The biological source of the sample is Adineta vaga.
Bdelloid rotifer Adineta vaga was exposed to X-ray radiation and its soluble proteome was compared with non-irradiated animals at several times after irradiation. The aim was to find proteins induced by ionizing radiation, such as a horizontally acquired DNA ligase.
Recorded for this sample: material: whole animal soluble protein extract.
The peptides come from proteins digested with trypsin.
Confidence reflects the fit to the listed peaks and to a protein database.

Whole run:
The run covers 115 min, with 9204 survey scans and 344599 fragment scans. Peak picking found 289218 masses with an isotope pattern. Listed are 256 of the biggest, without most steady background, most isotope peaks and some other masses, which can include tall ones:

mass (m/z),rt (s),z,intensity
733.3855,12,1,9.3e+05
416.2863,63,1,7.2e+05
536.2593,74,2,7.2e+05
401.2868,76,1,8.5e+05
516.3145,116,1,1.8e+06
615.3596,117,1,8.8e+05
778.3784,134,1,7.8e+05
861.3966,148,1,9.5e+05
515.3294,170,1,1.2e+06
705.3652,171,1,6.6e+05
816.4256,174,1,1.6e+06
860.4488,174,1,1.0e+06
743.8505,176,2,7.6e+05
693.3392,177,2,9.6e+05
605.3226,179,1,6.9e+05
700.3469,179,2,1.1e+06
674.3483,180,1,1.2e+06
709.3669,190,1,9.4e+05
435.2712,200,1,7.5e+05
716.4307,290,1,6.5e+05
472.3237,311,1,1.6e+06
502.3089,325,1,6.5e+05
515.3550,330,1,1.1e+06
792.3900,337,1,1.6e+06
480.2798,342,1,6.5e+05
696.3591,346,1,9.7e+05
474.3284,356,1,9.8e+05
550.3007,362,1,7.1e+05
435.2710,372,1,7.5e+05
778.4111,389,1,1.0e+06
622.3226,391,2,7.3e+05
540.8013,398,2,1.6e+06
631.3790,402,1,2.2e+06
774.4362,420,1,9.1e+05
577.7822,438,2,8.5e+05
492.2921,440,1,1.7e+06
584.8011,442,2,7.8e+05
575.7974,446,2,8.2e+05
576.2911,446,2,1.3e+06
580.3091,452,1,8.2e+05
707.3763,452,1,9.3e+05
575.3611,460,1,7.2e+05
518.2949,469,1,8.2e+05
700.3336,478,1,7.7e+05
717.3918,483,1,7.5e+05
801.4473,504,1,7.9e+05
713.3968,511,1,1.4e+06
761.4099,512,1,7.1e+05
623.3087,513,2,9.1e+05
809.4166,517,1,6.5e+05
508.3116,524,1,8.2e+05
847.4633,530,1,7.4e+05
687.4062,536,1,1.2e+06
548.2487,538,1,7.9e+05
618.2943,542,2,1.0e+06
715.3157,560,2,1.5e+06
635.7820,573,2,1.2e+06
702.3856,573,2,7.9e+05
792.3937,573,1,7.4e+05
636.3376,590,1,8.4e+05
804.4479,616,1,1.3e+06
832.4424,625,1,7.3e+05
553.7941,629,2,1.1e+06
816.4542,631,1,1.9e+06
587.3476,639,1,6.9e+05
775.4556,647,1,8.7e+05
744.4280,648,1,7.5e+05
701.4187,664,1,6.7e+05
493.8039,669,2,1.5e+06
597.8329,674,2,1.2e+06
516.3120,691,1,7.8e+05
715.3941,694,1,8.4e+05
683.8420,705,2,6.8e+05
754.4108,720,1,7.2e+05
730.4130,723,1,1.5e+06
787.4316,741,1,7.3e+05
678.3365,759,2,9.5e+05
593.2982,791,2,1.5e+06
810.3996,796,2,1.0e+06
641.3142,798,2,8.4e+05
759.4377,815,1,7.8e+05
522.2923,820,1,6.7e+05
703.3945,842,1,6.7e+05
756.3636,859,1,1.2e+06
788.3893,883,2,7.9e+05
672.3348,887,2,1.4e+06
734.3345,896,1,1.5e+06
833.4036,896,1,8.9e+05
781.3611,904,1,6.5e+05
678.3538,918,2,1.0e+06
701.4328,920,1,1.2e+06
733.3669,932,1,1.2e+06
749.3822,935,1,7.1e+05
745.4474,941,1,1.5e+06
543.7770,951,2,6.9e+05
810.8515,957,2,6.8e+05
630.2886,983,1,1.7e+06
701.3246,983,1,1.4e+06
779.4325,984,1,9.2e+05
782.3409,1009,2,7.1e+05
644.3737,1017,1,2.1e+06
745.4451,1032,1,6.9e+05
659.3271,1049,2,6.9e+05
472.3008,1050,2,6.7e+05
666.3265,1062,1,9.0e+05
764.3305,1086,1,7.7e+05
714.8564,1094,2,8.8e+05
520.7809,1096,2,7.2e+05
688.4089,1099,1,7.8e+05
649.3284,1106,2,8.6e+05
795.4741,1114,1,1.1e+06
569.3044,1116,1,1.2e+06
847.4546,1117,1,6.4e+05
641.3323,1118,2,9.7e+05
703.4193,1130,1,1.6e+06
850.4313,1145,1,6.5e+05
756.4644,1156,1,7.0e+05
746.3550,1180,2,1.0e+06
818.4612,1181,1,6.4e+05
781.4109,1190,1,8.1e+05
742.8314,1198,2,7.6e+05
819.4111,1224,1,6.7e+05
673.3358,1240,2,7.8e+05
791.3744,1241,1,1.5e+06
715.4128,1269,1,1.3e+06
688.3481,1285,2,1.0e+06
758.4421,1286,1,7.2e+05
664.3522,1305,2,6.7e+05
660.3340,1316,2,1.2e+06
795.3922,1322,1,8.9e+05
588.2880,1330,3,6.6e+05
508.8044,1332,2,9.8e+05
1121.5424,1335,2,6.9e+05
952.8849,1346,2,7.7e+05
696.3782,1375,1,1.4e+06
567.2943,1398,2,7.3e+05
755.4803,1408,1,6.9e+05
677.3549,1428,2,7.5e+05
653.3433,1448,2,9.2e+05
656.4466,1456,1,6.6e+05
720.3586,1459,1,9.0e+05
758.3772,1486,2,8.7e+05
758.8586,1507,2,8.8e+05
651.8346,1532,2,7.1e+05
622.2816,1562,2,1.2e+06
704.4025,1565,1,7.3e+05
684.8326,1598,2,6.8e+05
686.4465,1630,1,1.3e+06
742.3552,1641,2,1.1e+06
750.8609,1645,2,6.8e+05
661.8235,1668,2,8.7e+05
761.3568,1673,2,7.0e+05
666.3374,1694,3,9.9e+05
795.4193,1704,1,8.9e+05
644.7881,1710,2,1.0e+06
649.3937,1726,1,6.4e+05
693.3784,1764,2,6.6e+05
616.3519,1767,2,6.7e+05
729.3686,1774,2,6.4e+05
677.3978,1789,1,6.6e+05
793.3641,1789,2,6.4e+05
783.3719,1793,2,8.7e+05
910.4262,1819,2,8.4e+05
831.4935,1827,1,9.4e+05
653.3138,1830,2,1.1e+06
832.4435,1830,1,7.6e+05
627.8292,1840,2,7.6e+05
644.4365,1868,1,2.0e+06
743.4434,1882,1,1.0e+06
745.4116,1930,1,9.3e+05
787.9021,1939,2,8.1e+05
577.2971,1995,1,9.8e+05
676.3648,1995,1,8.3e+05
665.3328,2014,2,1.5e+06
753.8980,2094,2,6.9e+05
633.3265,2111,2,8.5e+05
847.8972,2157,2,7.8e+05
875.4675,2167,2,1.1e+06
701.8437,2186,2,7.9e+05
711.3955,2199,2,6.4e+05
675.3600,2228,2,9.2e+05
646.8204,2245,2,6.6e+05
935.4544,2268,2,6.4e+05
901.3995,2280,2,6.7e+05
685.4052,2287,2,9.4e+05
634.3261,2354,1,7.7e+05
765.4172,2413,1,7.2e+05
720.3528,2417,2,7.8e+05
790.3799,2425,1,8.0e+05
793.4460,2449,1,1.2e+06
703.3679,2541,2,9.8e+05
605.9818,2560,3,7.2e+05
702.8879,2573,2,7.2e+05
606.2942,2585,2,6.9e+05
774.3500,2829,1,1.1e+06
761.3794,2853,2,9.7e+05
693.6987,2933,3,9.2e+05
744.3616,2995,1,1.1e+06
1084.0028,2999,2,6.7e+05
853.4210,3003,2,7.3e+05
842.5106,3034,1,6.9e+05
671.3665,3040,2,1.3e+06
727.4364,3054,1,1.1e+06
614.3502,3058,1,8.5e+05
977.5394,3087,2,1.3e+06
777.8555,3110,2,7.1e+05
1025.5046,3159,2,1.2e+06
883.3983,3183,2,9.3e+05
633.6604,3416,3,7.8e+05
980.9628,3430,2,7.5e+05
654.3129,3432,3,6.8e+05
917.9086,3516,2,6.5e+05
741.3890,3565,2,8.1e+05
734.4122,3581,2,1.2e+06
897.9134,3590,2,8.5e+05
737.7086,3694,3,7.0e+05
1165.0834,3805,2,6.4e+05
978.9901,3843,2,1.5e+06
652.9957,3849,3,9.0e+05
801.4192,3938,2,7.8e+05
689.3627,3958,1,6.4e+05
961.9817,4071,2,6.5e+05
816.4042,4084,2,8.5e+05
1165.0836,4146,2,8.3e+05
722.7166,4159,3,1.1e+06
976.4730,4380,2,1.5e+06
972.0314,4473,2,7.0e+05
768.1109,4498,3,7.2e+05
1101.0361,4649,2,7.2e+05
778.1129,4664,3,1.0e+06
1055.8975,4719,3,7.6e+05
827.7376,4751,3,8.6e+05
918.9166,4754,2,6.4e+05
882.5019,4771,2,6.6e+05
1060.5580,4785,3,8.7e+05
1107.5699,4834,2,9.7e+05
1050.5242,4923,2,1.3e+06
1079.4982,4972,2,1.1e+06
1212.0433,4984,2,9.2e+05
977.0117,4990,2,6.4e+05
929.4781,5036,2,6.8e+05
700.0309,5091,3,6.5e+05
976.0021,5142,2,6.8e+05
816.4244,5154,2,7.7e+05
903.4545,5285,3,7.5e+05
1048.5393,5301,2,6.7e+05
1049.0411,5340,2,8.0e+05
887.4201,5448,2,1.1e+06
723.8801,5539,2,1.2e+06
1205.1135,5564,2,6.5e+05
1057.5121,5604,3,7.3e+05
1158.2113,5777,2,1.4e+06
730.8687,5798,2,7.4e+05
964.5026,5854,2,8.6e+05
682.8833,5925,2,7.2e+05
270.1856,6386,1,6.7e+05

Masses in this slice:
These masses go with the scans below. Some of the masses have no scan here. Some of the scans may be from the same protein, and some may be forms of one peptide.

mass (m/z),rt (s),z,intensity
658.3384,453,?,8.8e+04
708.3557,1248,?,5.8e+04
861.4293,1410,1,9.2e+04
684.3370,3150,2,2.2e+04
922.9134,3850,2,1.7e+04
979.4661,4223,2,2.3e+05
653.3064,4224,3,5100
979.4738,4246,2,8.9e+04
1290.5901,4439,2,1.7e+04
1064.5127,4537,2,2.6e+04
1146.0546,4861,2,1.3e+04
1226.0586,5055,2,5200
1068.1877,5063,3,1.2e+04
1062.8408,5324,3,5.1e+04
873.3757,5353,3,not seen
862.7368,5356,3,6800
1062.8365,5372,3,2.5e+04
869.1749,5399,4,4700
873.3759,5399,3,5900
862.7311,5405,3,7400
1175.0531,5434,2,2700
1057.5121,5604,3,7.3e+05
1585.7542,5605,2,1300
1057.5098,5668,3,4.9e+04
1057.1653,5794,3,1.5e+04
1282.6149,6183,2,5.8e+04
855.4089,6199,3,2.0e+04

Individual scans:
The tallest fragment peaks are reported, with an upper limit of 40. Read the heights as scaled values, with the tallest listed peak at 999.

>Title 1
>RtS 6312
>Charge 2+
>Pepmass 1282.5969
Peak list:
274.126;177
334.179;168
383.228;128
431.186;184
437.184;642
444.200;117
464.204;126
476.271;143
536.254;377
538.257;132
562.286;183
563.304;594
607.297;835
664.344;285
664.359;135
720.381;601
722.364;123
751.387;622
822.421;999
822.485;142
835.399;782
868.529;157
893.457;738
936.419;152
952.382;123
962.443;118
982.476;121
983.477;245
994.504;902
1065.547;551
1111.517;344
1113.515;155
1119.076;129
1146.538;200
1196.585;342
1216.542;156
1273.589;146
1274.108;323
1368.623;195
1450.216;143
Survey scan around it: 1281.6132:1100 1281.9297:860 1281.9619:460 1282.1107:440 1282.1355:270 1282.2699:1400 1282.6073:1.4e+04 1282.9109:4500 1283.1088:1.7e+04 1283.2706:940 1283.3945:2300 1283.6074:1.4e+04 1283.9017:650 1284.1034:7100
Interpretation: LC[Carbamidomethyl]YVALDFEQEMATAASTSSLEK (prob. 99%)
Fragment annotation: 476.271 [y4] | 563.304 [y5] | 664.344 [y6] | 751.387 [y7] | 822.421 [y8] | 893.457 [y9] | 994.504 [y10] | 1065.547 [y11] | 1196.585 [y12] | 274.126 [b2] | 437.184 [b3] | 536.254 [b4] | 607.297 [b5] | 720.381 [b6] | 835.399 [b7] | 982.476 [b8] | 1111.517 [b9] | 1368.623 [b11] | 1273.589 [precursor-H2O++] | 1274.108 [precursor-NH3++] | 334.179 [YVA internal]

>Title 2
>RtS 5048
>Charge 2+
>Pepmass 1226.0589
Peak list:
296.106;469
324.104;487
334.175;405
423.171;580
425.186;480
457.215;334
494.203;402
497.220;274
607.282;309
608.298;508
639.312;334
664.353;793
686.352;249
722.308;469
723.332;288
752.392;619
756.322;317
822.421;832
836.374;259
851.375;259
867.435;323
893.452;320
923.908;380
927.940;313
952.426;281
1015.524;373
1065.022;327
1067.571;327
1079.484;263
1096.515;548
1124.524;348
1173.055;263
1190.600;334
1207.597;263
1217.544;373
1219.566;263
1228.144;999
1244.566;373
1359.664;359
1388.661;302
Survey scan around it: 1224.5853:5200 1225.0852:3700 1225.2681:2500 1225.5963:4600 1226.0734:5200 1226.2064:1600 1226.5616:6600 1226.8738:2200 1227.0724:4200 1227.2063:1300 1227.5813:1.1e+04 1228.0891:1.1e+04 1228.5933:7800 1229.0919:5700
Compared with scan 1, this peptide measures about 113.08 Da lighter. The peaks in common include scan 1's y6, y8 and y9. Moved by the same mass: that scan's b3 to 324.104 (b2 here), b4 to 423.171 (b3 here), b7 to 722.308 (b6 here).
Interpretation: C[Carbamidomethyl]YVALDFEQEMATAASTSSLEK (prob. 90%)
Fragment annotation: 664.353 [y6] | 822.421 [y8] | 893.452 [y9] | 324.104 [b2] | 423.171 [b3] | 494.203 [b4] | 607.282 [b5] | 722.308 [b6] | 851.375 [b7-H2O] | 296.106 [a2] | 1217.544 [precursor-NH3++] | 334.175 [YVA internal]

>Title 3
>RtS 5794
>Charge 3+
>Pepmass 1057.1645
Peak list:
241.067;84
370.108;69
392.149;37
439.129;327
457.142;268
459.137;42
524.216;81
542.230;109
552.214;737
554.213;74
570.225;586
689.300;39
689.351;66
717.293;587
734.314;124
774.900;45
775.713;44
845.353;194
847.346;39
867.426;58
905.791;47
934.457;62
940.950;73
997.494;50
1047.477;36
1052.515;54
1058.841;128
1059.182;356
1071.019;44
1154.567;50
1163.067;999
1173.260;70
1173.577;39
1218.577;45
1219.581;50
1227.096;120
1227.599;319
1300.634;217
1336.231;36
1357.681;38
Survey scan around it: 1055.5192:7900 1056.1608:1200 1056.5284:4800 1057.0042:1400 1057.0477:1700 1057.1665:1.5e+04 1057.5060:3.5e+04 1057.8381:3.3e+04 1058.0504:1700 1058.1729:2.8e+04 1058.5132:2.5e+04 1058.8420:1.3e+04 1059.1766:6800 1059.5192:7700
Interpretation: C[Pyro-carbamidomethyl]PESLFQPSFLGM[Oxidation]EVAGIHETTFNSIMK (prob. 35%)
Fragment annotation: 689.351 [y12++] | 940.950 [y17++] | 997.494 [y18++] | 1071.019 [y19++] | 1163.067 [y21++] | 1227.096 [y22++] | 1300.634 [y23++] | 241.067 [b2] | 370.108 [b3] | 457.142 [b4] | 570.225 [b5] | 717.293 [b6] | 845.353 [b7] | 1052.515 [y9-H2O] | 1154.567 [y21-NH3++] | 1218.577 [y22-NH3++] | 439.129 [b4-H2O] | 552.214 [b5-H2O] | 542.230 [a5] | 689.300 [a6] | 1227.599 [y22++ 13C]

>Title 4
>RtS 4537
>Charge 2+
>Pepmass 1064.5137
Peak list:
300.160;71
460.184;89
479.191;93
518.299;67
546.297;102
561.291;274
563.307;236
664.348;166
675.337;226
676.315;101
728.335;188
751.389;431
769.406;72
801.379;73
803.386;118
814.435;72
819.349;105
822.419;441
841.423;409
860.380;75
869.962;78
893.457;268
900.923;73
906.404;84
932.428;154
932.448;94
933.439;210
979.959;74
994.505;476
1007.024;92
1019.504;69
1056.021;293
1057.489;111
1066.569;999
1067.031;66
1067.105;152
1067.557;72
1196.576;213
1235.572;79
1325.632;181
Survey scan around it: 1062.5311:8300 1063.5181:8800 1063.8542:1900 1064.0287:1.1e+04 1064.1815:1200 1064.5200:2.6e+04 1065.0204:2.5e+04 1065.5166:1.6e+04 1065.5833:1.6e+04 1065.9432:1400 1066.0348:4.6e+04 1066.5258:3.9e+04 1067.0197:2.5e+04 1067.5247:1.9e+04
Relative to scan 2, this peptide measures about 323.09 Da lighter. The peaks in common include that scan's y6, y8 and y9.
Interpretation: VALDFEQEMATAASTSSLEK (prob. 99%)
Fragment annotation: 563.307 [y5] | 664.348 [y6] | 751.389 [y7] | 822.419 [y8] | 893.457 [y9] | 994.505 [y10] | 1196.576 [y12] | 1325.632 [y13] | 546.297 [b5] | 675.337 [b6] | 803.386 [b7] | 932.428 [b8] | 1235.572 [b11] | 518.299 [a5] | 460.184 [QEMA internal]

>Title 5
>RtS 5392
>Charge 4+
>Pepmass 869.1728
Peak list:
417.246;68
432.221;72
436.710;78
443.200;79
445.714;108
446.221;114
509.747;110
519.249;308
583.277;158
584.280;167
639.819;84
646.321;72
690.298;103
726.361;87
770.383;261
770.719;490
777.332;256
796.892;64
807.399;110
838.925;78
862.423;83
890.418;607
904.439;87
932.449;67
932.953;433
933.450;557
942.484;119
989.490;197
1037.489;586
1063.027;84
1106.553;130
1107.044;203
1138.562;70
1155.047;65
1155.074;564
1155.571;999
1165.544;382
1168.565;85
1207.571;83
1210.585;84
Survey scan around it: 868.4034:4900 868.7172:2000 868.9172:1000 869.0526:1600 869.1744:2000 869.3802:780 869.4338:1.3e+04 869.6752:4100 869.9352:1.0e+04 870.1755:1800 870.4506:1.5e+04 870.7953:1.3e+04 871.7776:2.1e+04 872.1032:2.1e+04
Interpretation: FRC[Carbamidomethyl]PESLFQPSFLGMEVAGIHETTFNSIMK (prob. 90%)
Fragment annotation: 1207.571 [y10] | 838.925 [y15++] | 904.439 [y16++] | 932.953 [y17++] | 989.490 [y18++] | 1063.027 [y19++] | 1106.553 [y20++] | 1155.074 [y21++] | 770.383 [y21+++] | 690.298 [b5] | 777.332 [b6] | 890.418 [b7] | 445.714 [b7++] | 1037.489 [b8] | 519.249 [b8++] | 1165.544 [b9] | 583.277 [b9++] | 1210.585 [y22-NH3++] | 436.710 [b7-H2O++] | 796.892 [b13-NH3++] | 862.423 [a7] | 770.719 [y21+++ 13C] | 933.450 [y17++ 13C] | 1155.571 [y21++ 13C]

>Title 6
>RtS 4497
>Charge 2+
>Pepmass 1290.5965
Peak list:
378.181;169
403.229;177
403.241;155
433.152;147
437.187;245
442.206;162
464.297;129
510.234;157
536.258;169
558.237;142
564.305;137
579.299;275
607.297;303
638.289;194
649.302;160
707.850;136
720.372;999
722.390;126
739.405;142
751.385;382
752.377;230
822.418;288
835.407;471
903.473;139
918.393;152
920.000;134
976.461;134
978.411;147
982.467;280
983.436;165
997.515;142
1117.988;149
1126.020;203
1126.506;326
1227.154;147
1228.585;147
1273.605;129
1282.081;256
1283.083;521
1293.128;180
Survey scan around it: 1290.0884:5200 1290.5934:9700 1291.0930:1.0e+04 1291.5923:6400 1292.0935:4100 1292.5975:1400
Against scan 1, this peptide measures about 16.00 Da heavier. The peaks in common include scan 1's b3, b4, b5, b6, b7, b8, y7 and y8.
Interpretation: LC[Carbamidomethyl]YVALDFEQEM[Oxidation]ATAASTSSLEK (prob. 90%)
Fragment annotation: 751.385 [y7] | 822.418 [y8] | 437.187 [b3] | 536.258 [b4] | 607.297 [b5] | 720.372 [b6] | 835.407 [b7] | 982.467 [b8] | 579.299 [a5] | 1282.081 [precursor-NH3++]

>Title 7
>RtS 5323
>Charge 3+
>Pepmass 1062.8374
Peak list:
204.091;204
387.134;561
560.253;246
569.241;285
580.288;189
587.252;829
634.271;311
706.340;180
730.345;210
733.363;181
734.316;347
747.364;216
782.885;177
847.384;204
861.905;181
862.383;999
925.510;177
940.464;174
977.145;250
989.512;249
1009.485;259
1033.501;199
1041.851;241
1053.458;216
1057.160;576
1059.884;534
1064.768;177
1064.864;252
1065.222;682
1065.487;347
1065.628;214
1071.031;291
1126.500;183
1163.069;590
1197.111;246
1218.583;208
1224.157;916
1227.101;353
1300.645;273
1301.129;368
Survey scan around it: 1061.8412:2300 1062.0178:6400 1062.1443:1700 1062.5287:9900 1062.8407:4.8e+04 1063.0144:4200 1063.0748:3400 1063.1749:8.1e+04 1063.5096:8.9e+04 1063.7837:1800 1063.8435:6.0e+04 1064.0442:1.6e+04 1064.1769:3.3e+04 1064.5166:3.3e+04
Interpretation: C[Carbamidomethyl]PESLFQPSFLGMEVAGIHETTFNSIM[Oxidation]K (prob. 40%); else C[Carbamidomethyl]PESLFQPSFLGM[Oxidation]EVAGIHETTFNSIMK (prob. 20%)
The fragments leave the site open.
Fragment annotation, assuming the first: 1071.031 [y19++] | 1163.069 [y21++] | 1227.101 [y22++] | 1300.645 [y23++] | 977.145 [y26+++] | 387.134 [b3] | 587.252 [b5] | 734.316 [b6] | 862.383 [b7] | 1218.583 [y22-NH3++] | 569.241 [b5-H2O] | 1057.160 [precursor-NH3+++]

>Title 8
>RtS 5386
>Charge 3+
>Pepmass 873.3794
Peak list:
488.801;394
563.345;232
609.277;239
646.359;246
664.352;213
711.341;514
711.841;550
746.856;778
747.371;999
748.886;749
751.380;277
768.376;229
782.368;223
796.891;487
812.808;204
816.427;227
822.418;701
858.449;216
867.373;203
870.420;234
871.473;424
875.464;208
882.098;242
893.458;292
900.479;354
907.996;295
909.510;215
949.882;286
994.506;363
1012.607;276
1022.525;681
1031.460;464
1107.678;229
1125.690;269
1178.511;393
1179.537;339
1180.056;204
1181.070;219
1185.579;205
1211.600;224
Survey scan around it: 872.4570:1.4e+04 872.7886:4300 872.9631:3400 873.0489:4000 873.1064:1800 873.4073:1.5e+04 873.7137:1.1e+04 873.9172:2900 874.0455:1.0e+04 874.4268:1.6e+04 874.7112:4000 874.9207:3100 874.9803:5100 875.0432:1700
Interpretation: LC[Carbamidomethyl]YVALDFEQEM[Oxidation]ATAASTSSLEK plus a calcium ion in place of two protons (+37.947 Da), site not determined (prob. 40%)
Fragment annotation: 664.352 [y6] | 751.380 [y7] | 822.418 [y8] | 893.458 [y9] | 994.506 [y10] | 949.882 [y17++] | 867.373 [precursor-H2O+++]

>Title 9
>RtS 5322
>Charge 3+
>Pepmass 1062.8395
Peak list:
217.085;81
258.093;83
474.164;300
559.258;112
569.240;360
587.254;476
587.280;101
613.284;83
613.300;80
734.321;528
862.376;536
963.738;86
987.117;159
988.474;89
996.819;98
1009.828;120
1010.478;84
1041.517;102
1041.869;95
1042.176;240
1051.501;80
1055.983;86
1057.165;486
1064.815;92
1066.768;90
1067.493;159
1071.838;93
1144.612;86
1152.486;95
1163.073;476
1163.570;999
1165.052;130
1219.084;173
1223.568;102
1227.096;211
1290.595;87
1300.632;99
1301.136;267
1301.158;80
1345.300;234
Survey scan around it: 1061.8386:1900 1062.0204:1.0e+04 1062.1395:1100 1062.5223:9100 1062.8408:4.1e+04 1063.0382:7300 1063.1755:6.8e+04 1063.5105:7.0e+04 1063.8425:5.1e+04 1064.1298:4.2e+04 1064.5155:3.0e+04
Interpretation: C[Carbamidomethyl]PESLFQPSFLGMEVAGIHETTFNSIM[Oxidation]K (prob. 55%); else C[Carbamidomethyl]PESLFQPSFLGM[Oxidation]EVAGIHETTFNSIMK (prob. 5%)
The fragments leave the site open.
Fragment annotation, assuming the first: 1223.568 [y10] | 1163.073 [y21++] | 1227.096 [y22++] | 1300.632 [y23++] | 258.093 [b2] | 474.164 [b4] | 587.254 [b5] | 734.321 [b6] | 862.376 [b7] | 988.474 [y18-H2O++] | 569.240 [b5-H2O] | 559.258 [a5] | 1057.165 [precursor-NH3+++] | 1163.570 [y21++ 13C] | 1301.136 [y23++ 13C]

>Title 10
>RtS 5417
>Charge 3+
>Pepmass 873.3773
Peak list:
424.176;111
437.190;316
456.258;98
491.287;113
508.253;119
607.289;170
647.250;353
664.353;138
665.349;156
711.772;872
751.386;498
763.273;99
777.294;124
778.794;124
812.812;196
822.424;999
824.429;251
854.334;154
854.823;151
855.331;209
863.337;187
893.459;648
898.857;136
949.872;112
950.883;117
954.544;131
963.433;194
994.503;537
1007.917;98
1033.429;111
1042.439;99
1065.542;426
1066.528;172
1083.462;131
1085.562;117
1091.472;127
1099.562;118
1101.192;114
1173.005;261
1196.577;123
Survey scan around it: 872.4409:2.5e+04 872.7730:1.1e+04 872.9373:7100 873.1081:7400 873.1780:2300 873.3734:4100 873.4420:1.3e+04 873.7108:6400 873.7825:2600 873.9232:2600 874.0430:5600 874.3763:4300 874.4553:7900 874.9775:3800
Interpretation: LC[Carbamidomethyl]YVALDFEQEM[Oxidation]ATAASTSSLEK plus a calcium ion in place of two protons (+37.947 Da), site not determined (prob. 40%)
Fragment annotation: 664.353 [y6] | 751.386 [y7] | 822.424 [y8] | 893.459 [y9] | 994.503 [y10] | 1065.542 [y11] | 949.872 [y17++] | 1091.472 [y20++] | 1173.005 [y21++] | 437.190 [b3] | 607.289 [b5] | 1033.429 [y19-NH3++]

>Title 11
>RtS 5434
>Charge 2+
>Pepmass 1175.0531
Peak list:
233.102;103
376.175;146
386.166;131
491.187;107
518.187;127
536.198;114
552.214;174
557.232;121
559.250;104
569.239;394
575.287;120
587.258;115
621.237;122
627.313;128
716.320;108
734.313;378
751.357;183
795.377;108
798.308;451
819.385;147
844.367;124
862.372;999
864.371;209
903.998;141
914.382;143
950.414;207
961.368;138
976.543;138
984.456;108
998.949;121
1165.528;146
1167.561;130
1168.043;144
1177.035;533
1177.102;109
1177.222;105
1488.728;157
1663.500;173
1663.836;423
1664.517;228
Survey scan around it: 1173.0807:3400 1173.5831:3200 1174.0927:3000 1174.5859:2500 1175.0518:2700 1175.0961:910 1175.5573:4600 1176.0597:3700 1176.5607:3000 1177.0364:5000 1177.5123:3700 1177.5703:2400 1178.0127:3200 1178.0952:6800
Interpretation: C[Carbamidomethyl]PESLFQPSFLGMEVAGIHET (prob. 85%)
Fragment annotation: 386.166 [y3] | 627.313 [y6] | 587.258 [b5] | 734.313 [b6] | 862.372 [b7] | 569.239 [b5-H2O] | 716.320 [b6-H2O] | 844.367 [b7-H2O] | 559.250 [a5]

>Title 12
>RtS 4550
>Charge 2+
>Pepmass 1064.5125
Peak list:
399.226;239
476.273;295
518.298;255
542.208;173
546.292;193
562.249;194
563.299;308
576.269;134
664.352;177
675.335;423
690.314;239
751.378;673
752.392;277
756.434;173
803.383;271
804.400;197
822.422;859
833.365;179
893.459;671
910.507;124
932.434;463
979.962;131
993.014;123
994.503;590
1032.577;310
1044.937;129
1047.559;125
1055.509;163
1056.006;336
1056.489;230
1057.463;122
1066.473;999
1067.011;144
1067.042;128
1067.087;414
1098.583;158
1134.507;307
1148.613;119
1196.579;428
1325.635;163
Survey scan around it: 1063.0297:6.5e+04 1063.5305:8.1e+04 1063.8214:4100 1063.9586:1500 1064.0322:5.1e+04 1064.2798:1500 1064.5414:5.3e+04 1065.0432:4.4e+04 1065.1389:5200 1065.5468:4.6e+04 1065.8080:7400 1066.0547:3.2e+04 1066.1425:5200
Same precursor as scan 4 and at about the same time. Shared peaks include that scan's y5, y6, y7, y8, y9, y10, y12 and y13.
Interpretation: VALDFEQEMATAASTSSLEK (prob. 99%)
Fragment annotation: 476.273 [y4] | 563.299 [y5] | 664.352 [y6] | 751.378 [y7] | 822.422 [y8] | 893.459 [y9] | 994.503 [y10] | 1196.579 [y12] | 1325.635 [y13] | 399.226 [b4] | 546.292 [b5] | 675.335 [b6] | 803.383 [b7] | 932.434 [b8] | 1134.507 [b10] | 804.400 [y8-H2O] | 518.298 [a5] | 1055.509 [precursor-H2O++] | 1056.006 [precursor-NH3++]

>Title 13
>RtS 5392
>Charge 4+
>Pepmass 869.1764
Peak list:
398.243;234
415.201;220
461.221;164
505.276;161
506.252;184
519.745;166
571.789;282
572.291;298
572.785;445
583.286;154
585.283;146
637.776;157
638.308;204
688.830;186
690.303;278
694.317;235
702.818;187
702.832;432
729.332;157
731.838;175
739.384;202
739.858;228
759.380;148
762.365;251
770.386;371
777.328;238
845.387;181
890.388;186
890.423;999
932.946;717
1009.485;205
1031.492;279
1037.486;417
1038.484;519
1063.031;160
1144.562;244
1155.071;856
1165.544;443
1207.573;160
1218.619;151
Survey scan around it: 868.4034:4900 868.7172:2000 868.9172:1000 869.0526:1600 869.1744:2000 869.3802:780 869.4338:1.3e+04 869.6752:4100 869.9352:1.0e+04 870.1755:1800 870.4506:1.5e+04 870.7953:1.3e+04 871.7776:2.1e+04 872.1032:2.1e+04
Same precursor as scan 5 and at about the same time. Shared peaks include scan 5's b8, b9, b9++, y10, y17++, y19++, y21++ and y21+++.
Interpretation: FRC[Carbamidomethyl]PESLFQPSFLGMEVAGIHETTFNSIMK (prob. 90%)
Fragment annotation: 739.384 [y6] | 1207.573 [y10] | 932.946 [y17++] | 1063.031 [y19++] | 1155.071 [y21++] | 770.386 [y21+++] | 690.303 [b5] | 777.328 [b6] | 890.423 [b7] | 1037.486 [b8] | 1165.544 [b9] | 583.286 [b9++] | 739.858 [b12-H2O++] | 1038.484 [b8 13C]

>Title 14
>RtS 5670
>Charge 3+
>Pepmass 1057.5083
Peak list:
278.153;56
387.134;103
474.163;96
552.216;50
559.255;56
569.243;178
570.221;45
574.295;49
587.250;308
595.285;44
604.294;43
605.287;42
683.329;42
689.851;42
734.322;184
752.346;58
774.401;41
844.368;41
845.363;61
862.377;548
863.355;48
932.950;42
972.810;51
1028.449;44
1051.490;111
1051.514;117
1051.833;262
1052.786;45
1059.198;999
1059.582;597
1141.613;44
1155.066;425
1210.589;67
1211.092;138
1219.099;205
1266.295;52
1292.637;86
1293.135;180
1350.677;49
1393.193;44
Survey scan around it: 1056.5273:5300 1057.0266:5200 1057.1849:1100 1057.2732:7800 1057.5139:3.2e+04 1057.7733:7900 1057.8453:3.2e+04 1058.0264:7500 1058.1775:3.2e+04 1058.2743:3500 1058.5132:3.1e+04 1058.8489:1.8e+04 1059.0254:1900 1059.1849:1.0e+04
Relative to scan 5, the neutral mass is about 303.16 Da lighter. Recurring here: that scan's y17++ and y21++. Shifted by that mass: scan 5's b5 to 387.134 (b3 here), b6 to 474.163 (b4 here), b7 to 587.250 (b5 here), b8 to 734.322 (b6 here), b9 to 862.377 (b7 here).
Interpretation: C[Carbamidomethyl]PESLFQPSFLGMEVAGIHETTFNSIMK (prob. 90%)
Fragment annotation: 278.153 [y2] | 604.294 [y10++] | 774.401 [y14++] | 932.950 [y17++] | 1155.066 [y21++] | 1219.099 [y22++] | 1292.637 [y23++] | 387.134 [b3] | 474.163 [b4] | 587.250 [b5] | 734.322 [b6] | 862.377 [b7] | 595.285 [y10-H2O++] | 1210.589 [y22-NH3++] | 569.243 [b5-H2O] | 844.368 [b7-H2O] | 1028.449 [b9-H2O] | 559.255 [a5] | 1051.833 [precursor-NH3+++] | 1211.092 [y22-NH3++ 13C] | 1293.135 [y23++ 13C]

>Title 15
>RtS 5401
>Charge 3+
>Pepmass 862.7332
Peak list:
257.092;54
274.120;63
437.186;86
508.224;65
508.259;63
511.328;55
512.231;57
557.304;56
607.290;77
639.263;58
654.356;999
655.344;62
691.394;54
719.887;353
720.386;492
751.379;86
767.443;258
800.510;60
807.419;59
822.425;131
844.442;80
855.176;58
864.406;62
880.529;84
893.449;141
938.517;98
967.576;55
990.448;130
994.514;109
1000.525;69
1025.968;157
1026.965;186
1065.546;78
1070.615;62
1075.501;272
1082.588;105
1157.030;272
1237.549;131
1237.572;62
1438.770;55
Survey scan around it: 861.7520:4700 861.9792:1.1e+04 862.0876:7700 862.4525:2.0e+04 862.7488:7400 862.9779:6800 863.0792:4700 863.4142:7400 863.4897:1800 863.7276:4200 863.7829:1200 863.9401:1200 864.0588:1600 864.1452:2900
Interpretation: LC[Carbamidomethyl]YVALDFEQEMATAASTSSLEK with a sodium ion in place of a proton (+21.982 Da) (unlocalised) (prob. 40%)
Fragment annotation: 751.379 [y7] | 822.425 [y8] | 893.449 [y9] | 994.514 [y10] | 1065.546 [y11] | 990.448 [y18++] | 1025.968 [y19++] | 1075.501 [y20++] | 1157.030 [y21++] | 274.120 [b2] | 437.186 [b3] | 607.290 [b5] | 720.386 [b6]

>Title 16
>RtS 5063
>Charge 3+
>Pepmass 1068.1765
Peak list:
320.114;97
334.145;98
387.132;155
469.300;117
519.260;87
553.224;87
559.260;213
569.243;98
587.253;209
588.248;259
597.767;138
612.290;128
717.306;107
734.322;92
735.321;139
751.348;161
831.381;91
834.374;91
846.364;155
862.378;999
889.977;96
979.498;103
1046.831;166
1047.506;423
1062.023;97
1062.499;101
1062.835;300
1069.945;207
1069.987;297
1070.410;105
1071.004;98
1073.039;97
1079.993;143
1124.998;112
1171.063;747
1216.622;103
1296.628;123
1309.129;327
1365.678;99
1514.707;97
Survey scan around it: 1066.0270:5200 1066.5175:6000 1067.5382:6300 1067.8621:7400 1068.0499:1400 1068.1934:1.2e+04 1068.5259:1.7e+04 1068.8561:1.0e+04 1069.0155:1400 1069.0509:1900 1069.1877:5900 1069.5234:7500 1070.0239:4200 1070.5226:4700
Against scan 14, the neutral mass is about 32.00 Da heavier. Recurring here: that scan's b3, b5, b6 and b7. Shifted by that mass, divided by the ion's charge: that scan's y21++ to 1171.063.
Interpretation: C[Carbamidomethyl]PESLFQPSFLGM[Oxidation]EVAGIHETTFNSIM[Oxidation]K (prob. 60%)
Fragment annotation: 612.290 [y10++] | 1171.063 [y21++] | 387.132 [b3] | 587.253 [b5] | 734.322 [b6] | 862.378 [b7] | 569.243 [b5-H2O] | 1046.831 [precursor-CH4SO+++] | 1062.499 [precursor-NH3+++] | 1062.835 [precursor-NH3+++ 13C]

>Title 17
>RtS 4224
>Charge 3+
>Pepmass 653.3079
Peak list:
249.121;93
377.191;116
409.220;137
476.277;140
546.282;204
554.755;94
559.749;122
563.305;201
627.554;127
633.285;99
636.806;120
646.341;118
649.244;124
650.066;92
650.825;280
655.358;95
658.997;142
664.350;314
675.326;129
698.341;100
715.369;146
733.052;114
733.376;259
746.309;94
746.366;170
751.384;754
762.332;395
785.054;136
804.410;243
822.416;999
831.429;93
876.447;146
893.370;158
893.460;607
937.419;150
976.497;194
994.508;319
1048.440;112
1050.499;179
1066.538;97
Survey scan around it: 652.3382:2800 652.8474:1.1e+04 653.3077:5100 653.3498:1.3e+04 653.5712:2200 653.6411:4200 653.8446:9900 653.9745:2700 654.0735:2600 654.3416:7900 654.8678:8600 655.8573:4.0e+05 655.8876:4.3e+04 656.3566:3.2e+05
Relative to scan 12, this peptide measures about 170.11 Da lighter. Recurring here: that scan's y4, y5, y6, y7, y8, y9 and y10. Shifted by that mass: scan 12's b7 to 633.285 (b5 here), b8 to 762.332 (b6 here).
Interpretation: LDFEQEMATAASTSSLEK (prob. 99%)
Fragment annotation: 476.277 [y4] | 563.305 [y5] | 664.350 [y6] | 751.384 [y7] | 822.416 [y8] | 893.460 [y9] | 994.508 [y10] | 633.285 [b5] | 762.332 [b6] | 893.370 [b7] | 546.282 [y5-NH3] | 646.341 [y6-H2O] | 733.376 [y7-H2O] | 804.410 [y8-H2O] | 976.497 [y10-H2O] | 1048.440 [b9-NH3]

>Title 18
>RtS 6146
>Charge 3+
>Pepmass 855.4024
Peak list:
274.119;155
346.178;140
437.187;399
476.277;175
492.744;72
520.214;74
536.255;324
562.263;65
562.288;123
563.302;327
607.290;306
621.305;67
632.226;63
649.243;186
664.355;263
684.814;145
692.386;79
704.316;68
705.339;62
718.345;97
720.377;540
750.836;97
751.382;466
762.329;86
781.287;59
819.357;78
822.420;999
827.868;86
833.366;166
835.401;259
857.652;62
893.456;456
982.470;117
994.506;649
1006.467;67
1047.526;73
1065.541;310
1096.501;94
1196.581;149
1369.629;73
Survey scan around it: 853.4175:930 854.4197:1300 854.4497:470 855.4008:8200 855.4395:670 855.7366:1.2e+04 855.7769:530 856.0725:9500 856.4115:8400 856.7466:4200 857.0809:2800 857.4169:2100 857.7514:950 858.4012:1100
The same neutral mass as scan 1, in a different charge state, but 3 min earlier. Shared peaks include that scan's y5, y6, y7, y8, y9, y10, y11 and y12.
Interpretation: LC[Carbamidomethyl]YVALDFEQEMATAASTSSLEK (prob. 99%)
Fragment annotation: 563.302 [y5] | 664.355 [y6] | 751.382 [y7] | 822.420 [y8] | 893.456 [y9] | 994.506 [y10] | 1065.541 [y11] | 1196.581 [y12] | 274.119 [b2] | 437.187 [b3] | 536.255 [b4] | 607.290 [b5] | 720.377 [b6] | 835.401 [b7] | 982.470 [b8] | 1047.526 [y11-H2O] | 718.345 [y14-H2O++] | 1006.467 [y19-NH3++]

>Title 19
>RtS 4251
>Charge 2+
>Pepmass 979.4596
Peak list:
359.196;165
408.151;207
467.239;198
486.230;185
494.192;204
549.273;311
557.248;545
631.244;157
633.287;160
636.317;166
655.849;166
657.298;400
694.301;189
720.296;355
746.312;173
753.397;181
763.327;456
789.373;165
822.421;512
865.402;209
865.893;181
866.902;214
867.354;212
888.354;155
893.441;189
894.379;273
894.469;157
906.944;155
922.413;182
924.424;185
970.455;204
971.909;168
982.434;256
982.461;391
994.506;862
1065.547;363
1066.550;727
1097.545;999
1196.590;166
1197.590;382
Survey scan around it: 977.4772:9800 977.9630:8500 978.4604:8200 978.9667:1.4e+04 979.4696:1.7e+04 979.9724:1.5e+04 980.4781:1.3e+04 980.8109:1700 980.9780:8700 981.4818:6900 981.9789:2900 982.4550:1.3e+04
The same neutral mass as scan 17, at another charge and at about the same time. The peaks in common include scan 17's b5, y8 and y10.
Interpretation: LDFEQEMATAASTSSLEK (prob. 90%)
Fragment annotation: 822.421 [y8] | 994.506 [y10] | 1065.547 [y11] | 1196.590 [y12] | 865.402 [y16++] | 633.287 [b5] | 970.455 [precursor-H2O++]

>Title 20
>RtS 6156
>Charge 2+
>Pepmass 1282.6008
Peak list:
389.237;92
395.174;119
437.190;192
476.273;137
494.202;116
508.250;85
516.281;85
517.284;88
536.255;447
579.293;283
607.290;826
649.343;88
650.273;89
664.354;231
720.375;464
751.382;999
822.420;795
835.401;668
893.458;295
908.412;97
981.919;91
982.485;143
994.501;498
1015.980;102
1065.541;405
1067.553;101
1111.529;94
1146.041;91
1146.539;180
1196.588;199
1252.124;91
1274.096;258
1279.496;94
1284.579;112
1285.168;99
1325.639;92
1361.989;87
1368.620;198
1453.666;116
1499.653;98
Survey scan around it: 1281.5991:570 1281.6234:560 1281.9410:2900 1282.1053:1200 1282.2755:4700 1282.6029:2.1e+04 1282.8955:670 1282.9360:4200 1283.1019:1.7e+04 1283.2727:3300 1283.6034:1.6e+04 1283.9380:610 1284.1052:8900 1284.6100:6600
Same neutral mass as scan 18, in a different charge state and at about the same time. Recurring here: scan 18's b8, y6, y7, y8, y9, y10, y11 and y12.
Interpretation: LC[Carbamidomethyl]YVALDFEQEMATAASTSSLEK (prob. 99%)
Fragment annotation: 389.237 [y3] | 476.273 [y4] | 664.354 [y6] | 751.382 [y7] | 822.420 [y8] | 893.458 [y9] | 994.501 [y10] | 1065.541 [y11] | 1196.588 [y12] | 1325.639 [y13] | 1453.666 [y14] | 1146.041 [y21++] | 437.190 [b3] | 536.255 [b4] | 607.290 [b5] | 720.375 [b6] | 835.401 [b7] | 982.485 [b8] | 1111.529 [b9] | 1368.620 [b11] | 1499.653 [b12] | 579.293 [a5] | 1274.096 [precursor-NH3++] | 1146.539 [y21++ 13C]

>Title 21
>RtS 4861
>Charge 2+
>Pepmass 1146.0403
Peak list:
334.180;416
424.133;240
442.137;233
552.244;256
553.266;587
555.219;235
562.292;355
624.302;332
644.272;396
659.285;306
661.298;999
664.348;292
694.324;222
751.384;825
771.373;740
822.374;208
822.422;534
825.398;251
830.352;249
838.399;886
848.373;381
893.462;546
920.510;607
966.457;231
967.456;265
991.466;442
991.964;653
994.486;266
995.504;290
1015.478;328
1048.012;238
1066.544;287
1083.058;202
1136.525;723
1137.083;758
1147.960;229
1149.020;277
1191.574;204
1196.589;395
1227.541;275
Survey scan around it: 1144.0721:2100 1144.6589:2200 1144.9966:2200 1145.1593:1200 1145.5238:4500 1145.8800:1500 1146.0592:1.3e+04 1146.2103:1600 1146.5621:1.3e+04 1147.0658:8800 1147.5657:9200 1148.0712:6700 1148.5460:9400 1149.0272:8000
Compared with scan 2, the neutral mass is about 160.04 Da lighter. Shared peaks include that scan's y6, y8 and y9.
Interpretation: YVALDFEQEMATAASTSSLEK (prob. 99%)
Fragment annotation: 664.348 [y6] | 751.384 [y7] | 822.422 [y8] | 893.462 [y9] | 994.486 [y10] | 1196.589 [y12] | 334.180 [b3] | 562.292 [b5] | 838.399 [b7] | 966.457 [b8] | 967.456 [b8 13C]

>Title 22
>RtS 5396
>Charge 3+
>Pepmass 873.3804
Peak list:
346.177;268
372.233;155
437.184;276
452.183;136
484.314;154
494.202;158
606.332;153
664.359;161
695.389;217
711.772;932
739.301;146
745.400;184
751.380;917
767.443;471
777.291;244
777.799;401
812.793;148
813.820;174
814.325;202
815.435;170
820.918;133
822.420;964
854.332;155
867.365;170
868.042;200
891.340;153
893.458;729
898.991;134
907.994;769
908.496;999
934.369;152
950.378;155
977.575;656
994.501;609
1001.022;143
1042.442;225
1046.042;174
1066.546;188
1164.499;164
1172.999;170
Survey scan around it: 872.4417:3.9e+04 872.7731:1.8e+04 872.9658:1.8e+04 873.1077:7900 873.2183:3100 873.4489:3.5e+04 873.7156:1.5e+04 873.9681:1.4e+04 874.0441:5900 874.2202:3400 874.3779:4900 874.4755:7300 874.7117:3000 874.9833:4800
Interpretation: LC[Carbamidomethyl]YVALDFEQEM[Oxidation]ATAASTSSLEK plus a calcium ion in place of two protons (+37.947 Da), site not determined (prob. 40%)
Fragment annotation: 751.380 [y7] | 822.420 [y8] | 893.458 [y9] | 994.501 [y10] | 1172.999 [y21++] | 437.184 [b3] | 1164.499 [y21-NH3++] | 867.365 [precursor-H2O+++] | 494.202 [C[Carbamidomethyl]YVA internal]

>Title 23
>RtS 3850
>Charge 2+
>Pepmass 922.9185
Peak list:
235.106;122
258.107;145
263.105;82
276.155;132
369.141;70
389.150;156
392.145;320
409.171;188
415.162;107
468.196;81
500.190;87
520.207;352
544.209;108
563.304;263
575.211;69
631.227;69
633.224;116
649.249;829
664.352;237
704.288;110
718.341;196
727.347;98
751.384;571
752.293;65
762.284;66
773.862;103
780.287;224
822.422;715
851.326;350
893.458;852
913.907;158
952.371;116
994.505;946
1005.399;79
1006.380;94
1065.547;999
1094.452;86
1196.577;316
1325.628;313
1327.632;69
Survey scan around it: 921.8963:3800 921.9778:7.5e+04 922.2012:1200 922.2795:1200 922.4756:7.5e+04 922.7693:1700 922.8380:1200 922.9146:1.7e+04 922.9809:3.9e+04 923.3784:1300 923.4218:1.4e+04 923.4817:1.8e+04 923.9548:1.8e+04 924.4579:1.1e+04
Relative to scan 17, the neutral mass is about 113.08 Da lighter. Shared peaks include scan 17's y5, y6, y7, y8, y9 and y10. Shifted by that mass: scan 17's b5 to 520.207 (b4 here), b6 to 649.249 (b5 here), b7 to 780.287 (b6 here).
Interpretation: DFEQEMATAASTSSLEK (prob. 99%)
Fragment annotation: 276.155 [y2] | 563.304 [y5] | 664.352 [y6] | 751.384 [y7] | 822.422 [y8] | 893.458 [y9] | 994.505 [y10] | 1065.547 [y11] | 1196.577 [y12] | 1325.628 [y13] | 727.347 [y14++] | 263.105 [b2] | 392.145 [b3] | 520.207 [b4] | 649.249 [b5] | 780.287 [b6] | 851.326 [b7] | 952.371 [b8] | 1094.452 [b10] | 718.341 [y14-H2O++] | 762.284 [b6-H2O] | 1005.399 [b9-H2O] | 1006.380 [b9-NH3] | 235.106 [a2] | 752.293 [a6] | 913.907 [precursor-H2O++] | 258.107 [EQ internal] | 389.150 [QEM internal]

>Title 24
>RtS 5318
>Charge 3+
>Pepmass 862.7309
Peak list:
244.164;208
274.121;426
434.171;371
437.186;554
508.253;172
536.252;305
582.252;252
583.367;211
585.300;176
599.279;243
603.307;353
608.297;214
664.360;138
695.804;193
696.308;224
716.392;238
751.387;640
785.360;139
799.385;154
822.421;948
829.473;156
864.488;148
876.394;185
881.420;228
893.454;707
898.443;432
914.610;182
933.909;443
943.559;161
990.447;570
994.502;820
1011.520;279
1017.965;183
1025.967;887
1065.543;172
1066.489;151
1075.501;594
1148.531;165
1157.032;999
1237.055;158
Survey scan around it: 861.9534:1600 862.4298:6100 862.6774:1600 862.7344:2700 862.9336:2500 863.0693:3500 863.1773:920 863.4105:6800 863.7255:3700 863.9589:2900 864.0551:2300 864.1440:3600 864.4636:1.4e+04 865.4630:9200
Relative to scan 20, the neutral mass is about 21.98 Da heavier. Shared peaks include scan 20's b3, b4, y6, y7, y8, y9, y10 and y11. Shifted by that mass, divided by the ion's charge: scan 20's y21++ to 1157.032.
Interpretation: LC[Carbamidomethyl]YVALDFEQEMATAASTSSLEK and a sodium ion in place of a proton (+21.982 Da), position not fixed by the fragments (prob. 90%)
Fragment annotation: 664.360 [y6] | 751.387 [y7] | 822.421 [y8] | 893.454 [y9] | 994.502 [y10] | 1065.543 [y11] | 876.394 [y16++] | 933.909 [y17++] | 990.447 [y18++] | 1025.967 [y19++] | 1075.501 [y20++] | 1157.032 [y21++] | 1237.055 [y22++] | 274.121 [b2] | 437.186 [b3] | 536.252 [b4] | 1066.489 [y20-H2O++] | 1148.531 [y21-NH3++]

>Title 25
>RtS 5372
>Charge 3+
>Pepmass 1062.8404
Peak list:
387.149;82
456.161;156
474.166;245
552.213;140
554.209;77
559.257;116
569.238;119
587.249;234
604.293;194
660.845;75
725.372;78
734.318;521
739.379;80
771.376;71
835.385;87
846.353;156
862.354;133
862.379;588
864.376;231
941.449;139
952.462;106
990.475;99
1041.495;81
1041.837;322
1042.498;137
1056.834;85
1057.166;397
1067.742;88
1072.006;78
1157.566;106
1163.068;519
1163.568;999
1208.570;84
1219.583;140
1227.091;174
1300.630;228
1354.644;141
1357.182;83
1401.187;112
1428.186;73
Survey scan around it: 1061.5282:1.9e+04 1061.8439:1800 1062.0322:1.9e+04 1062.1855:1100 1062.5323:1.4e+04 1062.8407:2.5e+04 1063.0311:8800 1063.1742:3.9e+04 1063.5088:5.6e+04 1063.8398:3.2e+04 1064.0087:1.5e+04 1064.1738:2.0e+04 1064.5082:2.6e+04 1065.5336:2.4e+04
Against scan 14, the neutral mass is about 16.00 Da heavier. Shared peaks include that scan's b4, b5, b6, b7 and y10++. Moved by the same mass, divided by the ion's charge: scan 14's y21++ to 1163.068, y22++ to 1227.091, y23++ to 1300.630.
Interpretation: C[Carbamidomethyl]PESLFQPSFLGM[Oxidation]EVAGIHETTFNSIMK (prob. 90%)
Fragment annotation: 739.379 [y6] | 604.293 [y10++] | 1163.068 [y21++] | 1227.091 [y22++] | 1300.630 [y23++] | 1357.182 [y24++] | 474.166 [b4] | 587.249 [b5] | 734.318 [b6] | 862.379 [b7] | 569.238 [b5-H2O] | 559.257 [a5] | 1056.834 [precursor-H2O+++] | 1057.166 [precursor-NH3+++] | 1163.568 [y21++ 13C]

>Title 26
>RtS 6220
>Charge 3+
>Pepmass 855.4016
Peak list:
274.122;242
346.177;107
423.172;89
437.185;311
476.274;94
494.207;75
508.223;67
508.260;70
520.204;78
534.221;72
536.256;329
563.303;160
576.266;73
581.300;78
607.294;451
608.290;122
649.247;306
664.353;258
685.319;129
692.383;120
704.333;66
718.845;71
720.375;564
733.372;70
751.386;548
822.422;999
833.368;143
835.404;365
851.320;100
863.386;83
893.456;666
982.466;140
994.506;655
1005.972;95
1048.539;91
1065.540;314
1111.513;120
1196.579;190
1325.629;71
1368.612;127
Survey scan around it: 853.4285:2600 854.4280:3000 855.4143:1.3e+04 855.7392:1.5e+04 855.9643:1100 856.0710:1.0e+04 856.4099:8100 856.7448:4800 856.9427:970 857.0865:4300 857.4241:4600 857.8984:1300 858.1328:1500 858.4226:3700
Same precursor as scan 18. Shared peaks include that scan's y5, y6, y7, y8, y9, y10, y11 and y12.
Interpretation: LC[Carbamidomethyl]YVALDFEQEMATAASTSSLEK (prob. 99%)
Fragment annotation: 476.274 [y4] | 563.303 [y5] | 664.353 [y6] | 751.386 [y7] | 822.422 [y8] | 893.456 [y9] | 994.506 [y10] | 1065.540 [y11] | 1196.579 [y12] | 1325.629 [y13] | 274.122 [b2] | 437.185 [b3] | 536.256 [b4] | 607.294 [b5] | 720.375 [b6] | 835.404 [b7] | 982.466 [b8] | 1111.513 [b9] | 1368.612 [b11] | 733.372 [y7-H2O] | 1005.972 [y19-H2O++] | 508.260 [a4] | 692.383 [a6] | 423.172 [C[Carbamidomethyl]YV internal] | 494.207 [C[Carbamidomethyl]YVA internal] | 520.204 [DFEQ internal] | 534.221 [FEQE internal]

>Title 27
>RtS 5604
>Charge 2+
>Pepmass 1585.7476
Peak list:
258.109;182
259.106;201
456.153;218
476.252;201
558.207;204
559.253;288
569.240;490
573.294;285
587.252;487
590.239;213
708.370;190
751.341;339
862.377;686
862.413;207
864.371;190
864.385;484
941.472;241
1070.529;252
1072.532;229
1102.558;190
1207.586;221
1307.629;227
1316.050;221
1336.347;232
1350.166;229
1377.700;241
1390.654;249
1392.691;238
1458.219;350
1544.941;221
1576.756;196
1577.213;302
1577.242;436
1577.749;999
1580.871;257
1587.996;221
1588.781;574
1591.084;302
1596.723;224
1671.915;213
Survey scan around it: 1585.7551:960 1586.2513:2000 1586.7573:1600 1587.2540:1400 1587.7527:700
Interpretation: C[Carbamidomethyl]PESLFQPSFLGMEVAGIHETTFNSIMK (prob. 90%)
Fragment annotation: 941.472 [y8] | 1070.529 [y9] | 1207.586 [y10] | 1377.700 [y12] | 1392.691 [y25++] | 587.252 [b5] | 862.377 [b7] | 1390.654 [b25++] | 456.153 [b4-H2O] | 569.240 [b5-H2O] | 1576.756 [precursor-H2O++] | 1577.242 [precursor-NH3++] | 476.252 [SLFQ internal] | 1577.749 [precursor-NH3++ 13C]

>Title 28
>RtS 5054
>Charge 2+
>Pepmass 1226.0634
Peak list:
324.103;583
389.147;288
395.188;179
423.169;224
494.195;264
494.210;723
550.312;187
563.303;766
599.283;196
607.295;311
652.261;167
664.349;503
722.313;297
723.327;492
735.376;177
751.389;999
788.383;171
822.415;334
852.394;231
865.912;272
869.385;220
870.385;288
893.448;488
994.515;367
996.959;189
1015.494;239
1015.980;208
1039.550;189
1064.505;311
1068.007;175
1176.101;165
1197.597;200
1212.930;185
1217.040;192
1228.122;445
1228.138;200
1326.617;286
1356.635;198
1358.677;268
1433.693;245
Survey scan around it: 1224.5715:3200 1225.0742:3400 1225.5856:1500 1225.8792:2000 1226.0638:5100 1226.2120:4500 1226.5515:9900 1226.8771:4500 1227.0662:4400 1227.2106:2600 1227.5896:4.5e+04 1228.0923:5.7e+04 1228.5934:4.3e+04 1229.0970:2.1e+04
Same precursor as scan 2 and at about the same time. The peaks in common include that scan's b2, b3, b4, b5, b6, y6, y8 and y9.
Interpretation: C[Carbamidomethyl]YVALDFEQEMATAASTSSLEK (prob. 99%)
Fragment annotation: 563.303 [y5] | 664.349 [y6] | 751.389 [y7] | 822.415 [y8] | 893.448 [y9] | 994.515 [y10] | 1064.505 [y20++] | 324.103 [b2] | 423.169 [b3] | 494.210 [b4] | 607.295 [b5] | 722.313 [b6] | 869.385 [b7] | 1217.040 [precursor-H2O++] | 389.147 [QEM internal]

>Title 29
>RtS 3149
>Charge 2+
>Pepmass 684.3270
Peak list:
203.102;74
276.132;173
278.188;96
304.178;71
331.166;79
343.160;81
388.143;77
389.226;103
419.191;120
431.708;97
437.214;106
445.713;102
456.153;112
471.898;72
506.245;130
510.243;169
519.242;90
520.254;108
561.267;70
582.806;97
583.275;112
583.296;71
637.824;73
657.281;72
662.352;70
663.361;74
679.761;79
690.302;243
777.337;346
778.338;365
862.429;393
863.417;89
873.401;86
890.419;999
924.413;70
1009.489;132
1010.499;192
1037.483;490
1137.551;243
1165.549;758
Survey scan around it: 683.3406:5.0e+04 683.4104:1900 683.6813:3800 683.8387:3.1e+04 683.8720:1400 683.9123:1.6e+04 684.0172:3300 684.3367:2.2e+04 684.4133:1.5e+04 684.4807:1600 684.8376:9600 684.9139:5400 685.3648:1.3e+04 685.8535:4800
Compared with scan 5, the neutral mass is about 2106.02 Da lighter. Recurring here: that scan's b5, b6, b7, b7++, b8, b8++, b9 and b9++.
Interpretation: FRC[Carbamidomethyl]PESLFQPS (prob. 99%)
Fragment annotation: 203.102 [y2] | 331.166 [y3] | 304.178 [b2] | 561.267 [b4] | 690.302 [b5] | 777.337 [b6] | 890.419 [b7] | 445.713 [b7++] | 1037.483 [b8] | 519.242 [b8++] | 1165.549 [b9] | 583.275 [b9++] | 873.401 [b7-NH3] | 510.243 [b8-H2O++] | 862.429 [a7] | 1009.489 [a8] | 1137.551 [a9] | 276.132 [FQ internal]

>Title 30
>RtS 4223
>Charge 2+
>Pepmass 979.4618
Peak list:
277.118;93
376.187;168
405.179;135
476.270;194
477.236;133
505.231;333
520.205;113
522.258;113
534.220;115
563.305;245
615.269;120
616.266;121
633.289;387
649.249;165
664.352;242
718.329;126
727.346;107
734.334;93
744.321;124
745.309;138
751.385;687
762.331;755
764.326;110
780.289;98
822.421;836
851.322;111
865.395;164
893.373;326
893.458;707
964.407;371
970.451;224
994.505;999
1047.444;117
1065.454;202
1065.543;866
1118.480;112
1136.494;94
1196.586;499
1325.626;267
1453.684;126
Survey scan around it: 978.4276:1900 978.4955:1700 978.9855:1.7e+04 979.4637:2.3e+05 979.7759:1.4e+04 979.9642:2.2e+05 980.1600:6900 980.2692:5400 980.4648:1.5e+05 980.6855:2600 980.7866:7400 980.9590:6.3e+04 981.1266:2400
The same precursor as scan 19 and at about the same time. The peaks in common include that scan's b5, y8, y10, y11, y12 and y16++.
Interpretation: LDFEQEMATAASTSSLEK (prob. 99%)
Fragment annotation: 476.270 [y4] | 563.305 [y5] | 664.352 [y6] | 751.385 [y7] | 822.421 [y8] | 893.458 [y9] | 994.505 [y10] | 1065.543 [y11] | 1196.586 [y12] | 1325.626 [y13] | 1453.684 [y14] | 727.346 [y14++] | 865.395 [y16++] | 376.187 [b3] | 505.231 [b4] | 633.289 [b5] | 762.331 [b6] | 893.373 [b7] | 964.407 [b8] | 1065.454 [b9] | 1136.494 [b10] | 616.266 [b5-NH3] | 744.321 [b6-H2O] | 745.309 [b6-NH3] | 1047.444 [b9-H2O] | 1118.480 [b10-H2O] | 477.236 [a4] | 734.334 [a6] | 970.451 [precursor-H2O++] | 277.118 [FE internal] | 405.179 [FEQ internal] | 520.205 [DFEQ internal] | 534.220 [FEQE internal]

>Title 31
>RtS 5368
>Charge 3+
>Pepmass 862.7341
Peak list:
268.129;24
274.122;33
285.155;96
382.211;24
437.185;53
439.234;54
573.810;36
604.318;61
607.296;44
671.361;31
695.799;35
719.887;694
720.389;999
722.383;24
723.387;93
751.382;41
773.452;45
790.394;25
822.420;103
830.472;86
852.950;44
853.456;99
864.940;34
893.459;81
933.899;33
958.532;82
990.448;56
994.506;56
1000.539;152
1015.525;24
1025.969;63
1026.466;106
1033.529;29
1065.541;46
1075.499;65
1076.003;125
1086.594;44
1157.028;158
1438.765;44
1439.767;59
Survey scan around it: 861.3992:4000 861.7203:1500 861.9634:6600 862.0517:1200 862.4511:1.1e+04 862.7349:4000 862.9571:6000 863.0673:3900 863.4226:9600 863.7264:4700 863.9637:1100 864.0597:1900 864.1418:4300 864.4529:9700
Interpretation: LC[Carbamidomethyl]YVALDFEQEMATAASTSSLEK with a sodium ion in place of a proton (+21.982 Da) (unlocalised) (prob. 40%)
Fragment annotation: 751.382 [y7] | 822.420 [y8] | 893.459 [y9] | 994.506 [y10] | 1065.541 [y11] | 933.899 [y17++] | 990.448 [y18++] | 1025.969 [y19++] | 1075.499 [y20++] | 1157.028 [y21++] | 274.122 [b2] | 437.185 [b3] | 607.296 [b5] | 1026.466 [y19++ 13C] | 1076.003 [y20++ 13C]

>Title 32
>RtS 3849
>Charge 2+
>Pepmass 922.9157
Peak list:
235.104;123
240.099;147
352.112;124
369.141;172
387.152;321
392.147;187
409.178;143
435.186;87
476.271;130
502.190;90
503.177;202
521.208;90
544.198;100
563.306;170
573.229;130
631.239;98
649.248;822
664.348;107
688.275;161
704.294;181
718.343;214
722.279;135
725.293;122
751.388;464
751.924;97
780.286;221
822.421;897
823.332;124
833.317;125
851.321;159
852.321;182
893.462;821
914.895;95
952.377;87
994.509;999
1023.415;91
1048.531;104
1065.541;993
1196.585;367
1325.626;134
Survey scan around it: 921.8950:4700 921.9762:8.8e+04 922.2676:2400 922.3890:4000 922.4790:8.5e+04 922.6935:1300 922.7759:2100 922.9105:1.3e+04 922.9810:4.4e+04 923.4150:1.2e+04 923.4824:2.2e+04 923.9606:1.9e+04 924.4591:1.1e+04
Same precursor as scan 23 and at about the same time. Shared peaks include scan 23's y6, y7, y8, y9, y10, y11, y12 and y13.
Interpretation: DFEQEMATAASTSSLEK (prob. 99%)
Fragment annotation: 476.271 [y4] | 563.306 [y5] | 664.348 [y6] | 751.388 [y7] | 822.421 [y8] | 893.462 [y9] | 994.509 [y10] | 1065.541 [y11] | 1196.585 [y12] | 1325.626 [y13] | 392.147 [b3] | 649.248 [b5] | 780.286 [b6] | 851.321 [b7] | 952.377 [b8] | 1023.415 [b9] | 1048.531 [y11-NH3] | 718.343 [y14-H2O++] | 502.190 [b4-H2O] | 503.177 [b4-NH3] | 631.239 [b5-H2O] | 833.317 [b7-H2O] | 235.104 [a2] | 823.332 [a7] | 369.141 [EQE-H2O internal] | 387.152 [EQE internal]

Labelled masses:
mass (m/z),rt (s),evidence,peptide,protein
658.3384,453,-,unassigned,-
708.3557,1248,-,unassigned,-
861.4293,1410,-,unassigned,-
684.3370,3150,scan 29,FRC[Carbamidomethyl]PESLFQPS,Actin (A0A814A413)
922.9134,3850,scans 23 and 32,DFEQEMATAASTSSLEK,Actin (A0A814A413)
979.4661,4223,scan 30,LDFEQEMATAASTSSLEK,Actin (A0A814A413)
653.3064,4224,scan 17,LDFEQEMATAASTSSLEK,Actin (A0A814A413)
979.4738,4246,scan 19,LDFEQEMATAASTSSLEK,Actin (A0A814A413)
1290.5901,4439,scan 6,LC[Carbamidomethyl]YVALDFEQEM[Oxidation]ATAASTSSLEK,Actin (A0A814A413)
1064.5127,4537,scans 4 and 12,VALDFEQEMATAASTSSLEK,Actin (A0A814A413)
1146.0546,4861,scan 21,YVALDFEQEMATAASTSSLEK,Actin (A0A814A413)
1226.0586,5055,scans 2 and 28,C[Carbamidomethyl]YVALDFEQEMATAASTSSLEK,Actin (A0A814A413)
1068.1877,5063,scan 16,C[Carbamidomethyl]PESLFQPSFLGM[Oxidation]EVAGIHETTFNSIM[Oxidation]K (uncertain),"Actin (A0A814A413), if the peptide is right"
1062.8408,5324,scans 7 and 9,C[Carbamidomethyl]PESLFQPSFLGMEVAGIHETTFNSIM[Oxidation]K (uncertain),"Actin (A0A814A413), if the peptide is right"
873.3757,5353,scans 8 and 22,"LC[Carbamidomethyl]YVALDFEQEM[Oxidation]ATAASTSSLEK plus a calcium ion in place of two protons (+37.947 Da), site not determined (only a guess)","Actin (A0A814A413), if the peptide is right"
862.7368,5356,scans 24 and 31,LC[Carbamidomethyl]YVALDFEQEMATAASTSSLEK + a sodium ion in place of a proton (+21.982 Da) (site open),Actin (A0A814A413)
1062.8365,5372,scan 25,C[Carbamidomethyl]PESLFQPSFLGM[Oxidation]EVAGIHETTFNSIMK,Actin (A0A814A413)
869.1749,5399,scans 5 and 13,FRC[Carbamidomethyl]PESLFQPSFLGMEVAGIHETTFNSIMK,Actin (A0A814A413)
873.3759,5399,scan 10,"LC[Carbamidomethyl]YVALDFEQEM[Oxidation]ATAASTSSLEK plus a calcium ion in place of two protons (+37.947 Da), site not determined (only a guess)","Actin (A0A814A413), if the peptide is right"
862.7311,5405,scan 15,LC[Carbamidomethyl]YVALDFEQEMATAASTSSLEK + a sodium ion in place of a proton (+21.982 Da) (site open) (only a guess),"Actin (A0A814A413), if the peptide is right"
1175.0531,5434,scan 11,C[Carbamidomethyl]PESLFQPSFLGMEVAGIHET,Actin (A0A814A413)
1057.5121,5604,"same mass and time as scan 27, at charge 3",C[Carbamidomethyl]PESLFQPSFLGMEVAGIHETTFNSIMK,Actin (A0A814A413)
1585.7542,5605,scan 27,C[Carbamidomethyl]PESLFQPSFLGMEVAGIHETTFNSIMK,Actin (A0A814A413)
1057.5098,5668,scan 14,C[Carbamidomethyl]PESLFQPSFLGMEVAGIHETTFNSIMK,Actin (A0A814A413)
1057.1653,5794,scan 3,C[Pyro-carbamidomethyl]PESLFQPSFLGM[Oxidation]EVAGIHETTFNSIMK (only a guess),"Actin (A0A814A413), if the peptide is right"
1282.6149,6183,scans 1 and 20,LC[Carbamidomethyl]YVALDFEQEMATAASTSSLEK,Actin (A0A814A413)
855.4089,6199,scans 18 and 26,LC[Carbamidomethyl]YVALDFEQEMATAASTSSLEK,Actin (A0A814A413)

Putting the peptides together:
- Scans 1, 2, 4, 5, 6, 11, 12, 13, 14, 17, 18, 19, 20, 21, 23, 24, 25, 26, 27, 28, 29, 30 and 32: 10 peptides of Actin (EDS130_LOCUS10977, A0A814A413, Adineta ricciae). These scans cover residues 217-239 and 256-285 of its 376 residues. Scans 3, 7, 8, 9, 10, 15, 16, 22 and 31 may belong here too.